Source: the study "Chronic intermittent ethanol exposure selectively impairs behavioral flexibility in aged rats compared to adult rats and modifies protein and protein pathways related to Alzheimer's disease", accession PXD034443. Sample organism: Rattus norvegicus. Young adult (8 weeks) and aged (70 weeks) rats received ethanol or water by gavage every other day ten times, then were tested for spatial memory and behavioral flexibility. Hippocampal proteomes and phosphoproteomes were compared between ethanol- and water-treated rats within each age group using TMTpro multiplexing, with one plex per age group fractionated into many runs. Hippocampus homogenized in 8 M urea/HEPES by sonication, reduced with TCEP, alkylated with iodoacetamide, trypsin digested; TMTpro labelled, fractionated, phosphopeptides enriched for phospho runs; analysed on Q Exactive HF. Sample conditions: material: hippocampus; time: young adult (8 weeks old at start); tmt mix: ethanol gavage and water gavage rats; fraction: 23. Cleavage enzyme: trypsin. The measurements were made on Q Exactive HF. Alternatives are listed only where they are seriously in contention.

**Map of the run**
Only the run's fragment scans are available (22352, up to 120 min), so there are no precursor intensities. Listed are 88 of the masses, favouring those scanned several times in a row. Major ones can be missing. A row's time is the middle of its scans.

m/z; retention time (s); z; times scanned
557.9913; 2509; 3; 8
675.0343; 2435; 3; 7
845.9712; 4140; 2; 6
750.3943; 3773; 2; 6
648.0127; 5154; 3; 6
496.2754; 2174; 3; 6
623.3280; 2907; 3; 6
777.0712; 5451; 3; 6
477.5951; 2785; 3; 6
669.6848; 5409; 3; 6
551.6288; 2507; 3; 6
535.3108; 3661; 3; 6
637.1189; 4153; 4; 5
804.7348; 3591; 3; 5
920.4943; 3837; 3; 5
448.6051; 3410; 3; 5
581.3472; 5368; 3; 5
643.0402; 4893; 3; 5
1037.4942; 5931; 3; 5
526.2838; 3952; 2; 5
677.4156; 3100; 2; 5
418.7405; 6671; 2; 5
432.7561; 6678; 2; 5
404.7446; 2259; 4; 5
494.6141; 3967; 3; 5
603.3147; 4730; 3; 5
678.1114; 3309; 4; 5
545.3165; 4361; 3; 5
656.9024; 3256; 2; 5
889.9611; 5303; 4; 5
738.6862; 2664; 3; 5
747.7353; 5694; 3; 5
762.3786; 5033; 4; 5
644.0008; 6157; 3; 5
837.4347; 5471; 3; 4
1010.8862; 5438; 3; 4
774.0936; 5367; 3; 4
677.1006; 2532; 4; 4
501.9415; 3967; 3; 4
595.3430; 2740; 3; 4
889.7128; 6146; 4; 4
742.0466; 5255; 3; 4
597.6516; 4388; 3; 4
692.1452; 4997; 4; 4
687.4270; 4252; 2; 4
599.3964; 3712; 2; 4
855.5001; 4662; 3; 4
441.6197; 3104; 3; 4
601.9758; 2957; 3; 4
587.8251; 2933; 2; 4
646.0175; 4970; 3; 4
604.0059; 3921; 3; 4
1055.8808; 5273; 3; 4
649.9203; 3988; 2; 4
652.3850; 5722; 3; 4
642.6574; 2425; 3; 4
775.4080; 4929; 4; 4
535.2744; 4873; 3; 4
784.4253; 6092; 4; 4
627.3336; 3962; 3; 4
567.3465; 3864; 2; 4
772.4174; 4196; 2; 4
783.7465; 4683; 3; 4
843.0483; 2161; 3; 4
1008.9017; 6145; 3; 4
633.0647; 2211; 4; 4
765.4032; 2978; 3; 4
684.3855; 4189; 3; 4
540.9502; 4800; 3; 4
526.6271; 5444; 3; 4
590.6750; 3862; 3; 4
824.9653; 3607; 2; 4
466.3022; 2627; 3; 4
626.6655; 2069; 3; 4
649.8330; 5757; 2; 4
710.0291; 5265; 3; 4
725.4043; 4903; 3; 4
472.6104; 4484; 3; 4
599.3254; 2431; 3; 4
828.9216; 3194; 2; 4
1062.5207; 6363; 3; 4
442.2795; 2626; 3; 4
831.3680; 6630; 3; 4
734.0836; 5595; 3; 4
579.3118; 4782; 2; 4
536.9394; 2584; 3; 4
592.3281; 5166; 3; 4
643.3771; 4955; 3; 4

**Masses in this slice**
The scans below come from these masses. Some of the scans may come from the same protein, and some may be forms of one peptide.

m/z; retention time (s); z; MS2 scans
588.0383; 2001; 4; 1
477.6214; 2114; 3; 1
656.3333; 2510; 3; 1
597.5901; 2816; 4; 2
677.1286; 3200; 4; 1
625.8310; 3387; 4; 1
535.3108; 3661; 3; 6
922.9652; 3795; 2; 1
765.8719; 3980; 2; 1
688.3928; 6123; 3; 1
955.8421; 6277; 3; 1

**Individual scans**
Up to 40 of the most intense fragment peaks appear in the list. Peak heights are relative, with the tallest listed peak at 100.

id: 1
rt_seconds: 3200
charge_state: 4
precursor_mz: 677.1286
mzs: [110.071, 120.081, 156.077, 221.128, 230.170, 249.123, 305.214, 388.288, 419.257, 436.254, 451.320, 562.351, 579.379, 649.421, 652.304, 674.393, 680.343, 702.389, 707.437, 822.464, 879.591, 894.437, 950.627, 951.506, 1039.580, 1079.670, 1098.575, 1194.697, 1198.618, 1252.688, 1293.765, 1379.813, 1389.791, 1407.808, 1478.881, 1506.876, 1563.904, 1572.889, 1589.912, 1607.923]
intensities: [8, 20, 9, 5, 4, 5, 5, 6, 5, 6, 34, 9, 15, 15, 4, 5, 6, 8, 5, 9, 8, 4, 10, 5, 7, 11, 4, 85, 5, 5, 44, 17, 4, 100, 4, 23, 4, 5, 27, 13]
First choice: (tmtpro)-K(tmtpro)AAAEDVNVTFEDQQK(tmtpro)
Confidence: 99%
Alternative assignments: none in contention
Marked peaks:
* 120.08 = Imm-F
* 221.13 = int TF-CO
* 249.12 = int TF
* 305.21 = tag ion
* 451.32 = y1
* 562.35 = y2-NH3
* 579.38 = y2
* 707.44 = y3
* 822.46 = y4
* 879.59 = b3
* 950.63 = b4
* 951.51 = y5
* 1079.67 = b5
* 1098.58 = y6
* 1194.70 = b6
* 1293.77 = b7
* 1379.81 = a8
* 1389.79 = b8-H2O
* 1407.81 = b8
* 1478.88 = a9
* 1506.88 = b9
* 1589.91 = b10-H2O
* 1607.92 = b10

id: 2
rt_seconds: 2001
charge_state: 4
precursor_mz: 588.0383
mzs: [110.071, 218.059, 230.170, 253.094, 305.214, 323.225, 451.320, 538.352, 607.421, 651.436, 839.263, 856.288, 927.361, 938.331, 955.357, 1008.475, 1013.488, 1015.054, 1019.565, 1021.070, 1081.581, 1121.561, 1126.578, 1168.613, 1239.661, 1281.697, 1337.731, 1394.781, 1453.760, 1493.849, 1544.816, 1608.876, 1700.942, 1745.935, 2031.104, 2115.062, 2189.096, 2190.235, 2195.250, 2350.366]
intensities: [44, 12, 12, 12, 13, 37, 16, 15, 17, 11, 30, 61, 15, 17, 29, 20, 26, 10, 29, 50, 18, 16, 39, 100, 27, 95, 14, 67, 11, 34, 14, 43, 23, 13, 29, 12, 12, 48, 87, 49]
First choice: C(cam)GQEEHDVLLSTEEDRK(tmtpro)
Confidence: 99%
Alternative assignments: none in contention
Marked peaks:
* 110.07 = Imm-H
* 218.06 = b2
* 253.09 = int HD
* 305.21 = tag ion
* 451.32 = y1
* 607.42 = y2
* 839.26 = b7-NH3
* 856.29 = b7
* 927.36 = a8
* 938.33 = b8-NH3
* 955.36 = b8
* 1081.58 = y6
* 1168.61 = y7
* 1281.70 = y8
* 1394.78 = y9
* 1493.85 = y10
* 1608.88 = y11
* 1745.94 = y12
* 2115.06 = y15-NH3
* 2189.10 = y16

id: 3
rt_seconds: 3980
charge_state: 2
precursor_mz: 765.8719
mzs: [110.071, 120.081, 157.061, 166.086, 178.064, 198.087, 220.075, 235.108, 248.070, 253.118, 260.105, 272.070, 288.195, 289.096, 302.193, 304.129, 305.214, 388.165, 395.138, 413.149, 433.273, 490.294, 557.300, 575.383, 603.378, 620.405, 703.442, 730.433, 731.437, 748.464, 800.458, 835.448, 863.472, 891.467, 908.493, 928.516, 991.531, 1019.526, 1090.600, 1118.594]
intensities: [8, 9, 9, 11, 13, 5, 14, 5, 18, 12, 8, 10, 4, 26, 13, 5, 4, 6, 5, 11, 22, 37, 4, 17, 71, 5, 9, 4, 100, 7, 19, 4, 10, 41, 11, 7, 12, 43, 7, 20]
First choice: (tmtpro)-QGLQC(cam)QVC(cam)SF
Confidence: 99%
Alternative assignments: none in contention
Marked peaks:
* 120.08 = Imm-F
* 166.09 = y1
* 220.08 = int C(cam)S-CO
* 235.11 = y2-H2O
* 248.07 = int C(cam)S
* 253.12 = y2
* 260.11 = int VC(cam)
* 289.10 = int QC(cam)
* 305.21 = tag ion
* 388.17 = int C(cam)QV
* 395.14 = y3-H2O
* 413.15 = y3
* 433.27 = b1
* 490.29 = b2
* 575.38 = a3
* 603.38 = b3
* 703.44 = a4
* 731.44 = b4
* 863.47 = a5
* 891.47 = b5
* 991.53 = a6
* 1019.53 = b6
* 1090.60 = a7
* 1118.59 = b7

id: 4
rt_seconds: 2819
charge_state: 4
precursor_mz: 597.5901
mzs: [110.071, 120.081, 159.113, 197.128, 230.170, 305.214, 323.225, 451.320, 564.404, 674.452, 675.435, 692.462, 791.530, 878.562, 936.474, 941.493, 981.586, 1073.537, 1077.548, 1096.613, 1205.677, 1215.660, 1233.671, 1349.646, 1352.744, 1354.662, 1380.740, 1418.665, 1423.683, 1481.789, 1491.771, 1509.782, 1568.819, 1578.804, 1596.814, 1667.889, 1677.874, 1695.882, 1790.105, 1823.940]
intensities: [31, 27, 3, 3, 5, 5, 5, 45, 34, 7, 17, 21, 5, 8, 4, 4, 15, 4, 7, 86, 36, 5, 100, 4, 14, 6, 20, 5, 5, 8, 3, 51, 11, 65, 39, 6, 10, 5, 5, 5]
First choice: (tmtpro)-EK(tmtpro)DDHFESVQLK(tmtpro)
Confidence: 99%
Alternative assignments: none in contention
Marked peaks:
* 110.07 = Imm-H
* 120.08 = Imm-F
* 305.21 = tag ion
* 451.32 = y1
* 564.40 = y2
* 674.45 = y3-H2O
* 675.44 = y3-NH3
* 692.46 = y3
* 791.53 = y4
* 878.56 = y5
* 981.59 = b3
* 1096.61 = b4
* 1205.68 = a5
* 1215.66 = b5-H2O
* 1233.67 = b5
* 1352.74 = a6
* 1380.74 = b6
* 1481.79 = a7
* 1491.77 = b7-H2O
* 1509.78 = b7
* 1568.82 = a8
* 1578.80 = b8-H2O
* 1596.81 = b8
* 1667.89 = a9
* 1677.87 = b9-H2O
* 1695.88 = b9
* 1823.94 = b10

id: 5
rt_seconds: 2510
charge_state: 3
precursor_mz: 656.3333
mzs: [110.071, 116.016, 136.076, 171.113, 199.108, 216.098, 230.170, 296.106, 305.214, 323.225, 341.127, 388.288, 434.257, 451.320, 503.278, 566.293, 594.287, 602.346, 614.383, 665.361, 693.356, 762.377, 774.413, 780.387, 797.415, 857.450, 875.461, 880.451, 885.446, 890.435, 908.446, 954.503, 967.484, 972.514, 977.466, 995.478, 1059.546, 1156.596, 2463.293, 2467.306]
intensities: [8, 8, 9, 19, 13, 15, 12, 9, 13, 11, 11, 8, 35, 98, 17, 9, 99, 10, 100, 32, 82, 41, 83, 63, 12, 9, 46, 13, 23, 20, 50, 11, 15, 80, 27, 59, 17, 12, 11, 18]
First choice: (tmtpro)-EC(cam)VSQSPTC(cam)YK(tmtpro)
Confidence: 99%
Alternative assignments: none in contention
Marked peaks:
* 136.08 = Imm-Y
* 171.11 = int PT-CO
* 199.11 = int PT
* 216.10 = int SQ
* 305.21 = tag ion
* 434.26 = b1
* 451.32 = y1
* 566.29 = a2
* 594.29 = b2
* 614.38 = y2
* 665.36 = a3
* 693.36 = b3
* 762.38 = b4-H2O
* 774.41 = y3
* 780.39 = b4
* 857.45 = y4-H2O
* 875.46 = y4
* 880.45 = a5
* 890.44 = b5-H2O
* 908.45 = b5
* 954.50 = y5-H2O
* 967.48 = a6
* 972.51 = y5
* 977.47 = b6-H2O
* 995.48 = b6
* 1059.55 = y6

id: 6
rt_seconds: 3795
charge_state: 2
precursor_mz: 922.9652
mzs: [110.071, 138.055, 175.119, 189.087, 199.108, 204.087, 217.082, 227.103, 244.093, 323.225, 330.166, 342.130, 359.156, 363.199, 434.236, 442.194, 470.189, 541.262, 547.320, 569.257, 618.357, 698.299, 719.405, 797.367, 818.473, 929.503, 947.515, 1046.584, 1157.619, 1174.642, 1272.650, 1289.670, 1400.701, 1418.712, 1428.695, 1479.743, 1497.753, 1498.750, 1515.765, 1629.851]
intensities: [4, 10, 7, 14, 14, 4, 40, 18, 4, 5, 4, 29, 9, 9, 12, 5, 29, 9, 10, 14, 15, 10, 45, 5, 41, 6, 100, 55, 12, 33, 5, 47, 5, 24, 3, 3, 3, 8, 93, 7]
First choice: SELPEDQVEVTALASTR
Confidence: 99%
Alternative assignments: none in contention
Marked peaks:
* 175.12 = y1
* 189.09 = a2
* 199.11 = int PE-CO
* 217.08 = b2
* 227.10 = int PE
* 244.09 = int DQ
* 330.17 = b3
* 342.13 = int PED
* 363.20 = y3
* 434.24 = y4
* 470.19 = int PEDQ
* 547.32 = y5
* 569.26 = int PEDQV
* 618.36 = y6
* 698.30 = int PEDQVE
* 719.41 = y7
* 818.47 = y8
* 929.50 = y9-H2O
* 947.52 = y9
* 1046.58 = y10
* 1157.62 = y11-NH3
* 1174.64 = y11
* 1272.65 = y12-NH3
* 1289.67 = y12
* 1400.70 = y13-H2O
* 1418.71 = y13
* 1497.75 = y14-H2O
* 1498.75 = y14-NH3
* 1515.77 = y14

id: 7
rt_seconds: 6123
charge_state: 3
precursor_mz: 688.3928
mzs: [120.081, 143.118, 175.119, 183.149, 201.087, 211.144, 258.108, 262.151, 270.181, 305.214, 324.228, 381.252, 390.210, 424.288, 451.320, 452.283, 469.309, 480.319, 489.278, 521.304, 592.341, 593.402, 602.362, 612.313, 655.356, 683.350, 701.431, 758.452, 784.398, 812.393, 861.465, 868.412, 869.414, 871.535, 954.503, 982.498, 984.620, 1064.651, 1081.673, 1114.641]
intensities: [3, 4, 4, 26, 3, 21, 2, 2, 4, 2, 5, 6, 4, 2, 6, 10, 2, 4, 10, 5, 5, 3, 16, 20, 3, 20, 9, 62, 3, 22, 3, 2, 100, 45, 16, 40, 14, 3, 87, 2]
First choice: (tmtpro)-FC(cam)AEGIPLLGVLVQSR
Confidence: 99%
Alternative assignments: none in contention
Marked peaks:
* 120.08 = Imm-F
* 175.12 = y1
* 183.15 = int IP-CO
* 201.09 = int AE
* 211.14 = int IP
* 258.11 = int AEG
* 262.15 = y2
* 270.18 = int LGV
* 305.21 = tag ion
* 324.23 = int IPL
* 381.25 = int GIPL
* 390.21 = y3
* 424.29 = a1
* 452.28 = b1
* 480.32 = int PLLGV
* 489.28 = y4
* 593.40 = int PLLGVL
* 602.36 = y5
* 612.31 = b2
* 655.36 = a3
* 683.35 = b3
* 701.43 = y6
* 758.45 = y7
* 784.40 = a4
* 812.39 = b4
* 869.41 = b5
* 871.54 = y8
* 954.50 = a6
* 982.50 = b6
* 984.62 = y9
* 1064.65 = y10-NH3
* 1081.67 = y10

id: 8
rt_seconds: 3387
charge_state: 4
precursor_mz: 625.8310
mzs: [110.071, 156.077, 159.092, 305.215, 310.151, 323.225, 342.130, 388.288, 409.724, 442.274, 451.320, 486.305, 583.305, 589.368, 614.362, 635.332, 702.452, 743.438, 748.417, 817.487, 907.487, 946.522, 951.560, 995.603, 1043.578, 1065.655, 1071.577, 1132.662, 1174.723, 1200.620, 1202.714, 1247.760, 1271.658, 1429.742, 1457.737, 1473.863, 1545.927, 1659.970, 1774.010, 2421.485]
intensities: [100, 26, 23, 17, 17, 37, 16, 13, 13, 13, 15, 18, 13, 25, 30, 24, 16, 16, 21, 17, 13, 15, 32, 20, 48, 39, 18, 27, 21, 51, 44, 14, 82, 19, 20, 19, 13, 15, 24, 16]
First choice: (tmtpro)-HVAQHGHEAWPEDLLSLTR
Confidence: 99%
Alternative assignments: none in contention
Marked peaks:
* 110.07 = Imm-H
* 159.09 = Imm-W
* 305.22 = tag ion
* 342.13 = int PED
* 442.27 = b1
* 589.37 = y5
* 702.45 = y6
* 946.52 = y8
* 1043.58 = y9
* 1071.58 = b7
* 1200.62 = b8
* 1271.66 = b9
* 1429.74 = y12
* 1457.74 = b10

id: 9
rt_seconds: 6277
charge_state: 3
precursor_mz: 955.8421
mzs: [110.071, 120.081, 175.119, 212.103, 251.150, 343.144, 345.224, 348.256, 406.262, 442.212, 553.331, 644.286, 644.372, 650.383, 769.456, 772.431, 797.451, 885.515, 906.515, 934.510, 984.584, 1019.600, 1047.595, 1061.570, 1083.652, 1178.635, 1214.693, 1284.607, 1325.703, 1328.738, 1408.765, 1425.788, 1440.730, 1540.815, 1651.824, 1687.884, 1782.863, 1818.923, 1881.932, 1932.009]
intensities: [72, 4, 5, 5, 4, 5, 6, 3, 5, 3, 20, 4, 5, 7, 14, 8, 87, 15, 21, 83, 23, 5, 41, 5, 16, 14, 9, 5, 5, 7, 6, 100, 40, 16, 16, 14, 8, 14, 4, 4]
First choice: (tmtpro)-TFPFHLMFDPNMVVLQLGEGLR
Confidence: 99%
Alternative assignments: none in contention
Marked peaks:
* 110.07 = Imm-H
* 120.08 = Imm-F
* 175.12 = y1
* 212.10 = int PN
* 251.15 = int HL
* 343.14 = int PNM
* 345.22 = y3
* 406.26 = b1
* 442.21 = int PNMV
* 553.33 = b2
* 644.37 = y6
* 650.38 = b3
* 769.46 = a4
* 772.43 = y7
* 797.45 = b4
* 885.52 = y8
* 906.52 = a5
* 934.51 = b5
* 984.58 = y9
* 1019.60 = a6
* 1047.60 = b6
* 1083.65 = y10
* 1178.64 = b7
* 1214.69 = y11
* 1325.70 = b8
* 1328.74 = y12
* 1408.77 = y13-NH3
* 1425.79 = y13
* 1440.73 = b9
* 1540.82 = y14
* 1651.82 = b11
* 1687.88 = y15
* 1782.86 = b12
* 1818.92 = y16
* 1881.93 = b13
* 1932.01 = y17

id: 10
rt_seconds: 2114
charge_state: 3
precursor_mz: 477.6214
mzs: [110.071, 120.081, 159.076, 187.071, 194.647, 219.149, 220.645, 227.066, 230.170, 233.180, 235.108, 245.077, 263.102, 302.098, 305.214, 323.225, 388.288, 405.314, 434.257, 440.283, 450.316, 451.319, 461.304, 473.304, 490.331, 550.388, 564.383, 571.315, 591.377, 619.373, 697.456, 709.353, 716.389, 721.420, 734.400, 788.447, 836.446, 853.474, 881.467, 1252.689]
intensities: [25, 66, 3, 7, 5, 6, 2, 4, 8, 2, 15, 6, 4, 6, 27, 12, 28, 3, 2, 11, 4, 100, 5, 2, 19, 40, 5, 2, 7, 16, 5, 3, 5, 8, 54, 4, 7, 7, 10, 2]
First choice: K(tmtpro)GEDFVK(tmtpro)
Confidence: 65%
Alternative assignments: (tmtpro)-KGEDFVK(tmtpro), probability 20%
These differ only in where the modification sits.
Marked peaks (best match):
* 120.08 = Imm-F
* 159.08 = int GE-CO
* 187.07 = int GE
* 227.07 = int ED-H2O
* 235.11 = int DF-CO
* 245.08 = int ED
* 263.10 = int DF
* 302.10 = int GED
* 305.21 = tag ion
* 405.31 = a1
* 451.32 = y1
* 473.30 = b2-NH3
* 490.33 = b2
* 550.39 = y2
* 591.38 = a3
* 619.37 = b3
* 697.46 = y3
* 716.39 = b4-H2O
* 734.40 = b4
* 853.47 = a5
* 881.47 = b5

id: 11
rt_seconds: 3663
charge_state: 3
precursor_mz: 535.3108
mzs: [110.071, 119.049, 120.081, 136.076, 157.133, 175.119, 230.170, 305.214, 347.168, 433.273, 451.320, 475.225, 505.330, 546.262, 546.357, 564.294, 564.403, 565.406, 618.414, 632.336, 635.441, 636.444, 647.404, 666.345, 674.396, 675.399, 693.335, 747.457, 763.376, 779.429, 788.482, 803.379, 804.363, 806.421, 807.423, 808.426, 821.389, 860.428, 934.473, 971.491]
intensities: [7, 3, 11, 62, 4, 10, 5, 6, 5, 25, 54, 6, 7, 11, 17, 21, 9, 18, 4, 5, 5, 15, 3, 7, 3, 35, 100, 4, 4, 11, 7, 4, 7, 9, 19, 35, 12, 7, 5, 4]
First choice: (tmtpro)-GSDELYAIK(tmtpro)
Confidence: 99%
Alternative assignments: none in contention
Marked peaks:
* 136.08 = Imm-Y
* 305.21 = tag ion
* 451.32 = y1
* 564.29 = b3
* 564.40 = y2
* 618.41 = y3-NH3
* 635.44 = y3
* 693.34 = b4
* 806.42 = b5

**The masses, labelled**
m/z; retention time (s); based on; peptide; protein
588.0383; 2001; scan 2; C(cam)GQEEHDVLLSTEEDRK(tmtpro); Tes
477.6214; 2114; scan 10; K(tmtpro)GEDFVK(tmtpro) (site uncertain); Mdh2
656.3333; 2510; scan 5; (tmtpro)-EC(cam)VSQSPTC(cam)YK(tmtpro); Nbas
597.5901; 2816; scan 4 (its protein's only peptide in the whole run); (tmtpro)-EK(tmtpro)DDHFESVQLK(tmtpro); Elapor2 (rests on one peptide)
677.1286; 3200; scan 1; (tmtpro)-K(tmtpro)AAAEDVNVTFEDQQK(tmtpro); Pfdn4
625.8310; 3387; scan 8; (tmtpro)-HVAQHGHEAWPEDLLSLTR; Nbas
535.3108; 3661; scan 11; (tmtpro)-GSDELYAIK(tmtpro); Prkcg
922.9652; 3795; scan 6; SELPEDQVEVTALASTR; Dagla
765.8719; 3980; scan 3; (tmtpro)-QGLQC(cam)QVC(cam)SF; Prkcg
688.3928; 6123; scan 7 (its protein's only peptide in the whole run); (tmtpro)-FC(cam)AEGIPLLGVLVQSR; Epg5 (rests on one peptide)
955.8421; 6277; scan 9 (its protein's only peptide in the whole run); (tmtpro)-TFPFHLMFDPNMVVLQLGEGLR; Gucy1a2 (rests on one peptide)

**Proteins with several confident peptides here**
- Scans 3 and 11: 2 peptides of Protein kinase C gamma type (Prkcg, P63319). These scans cover residues 62-71 and 372-380 of its 697 residues.
- Scans 5 and 8: 2 peptides of NBAS subunit of NRZ tethering complex (Nbas, F1M0U5). These scans cover residues 1281-1291 and 1634-1652 of its 2393 residues.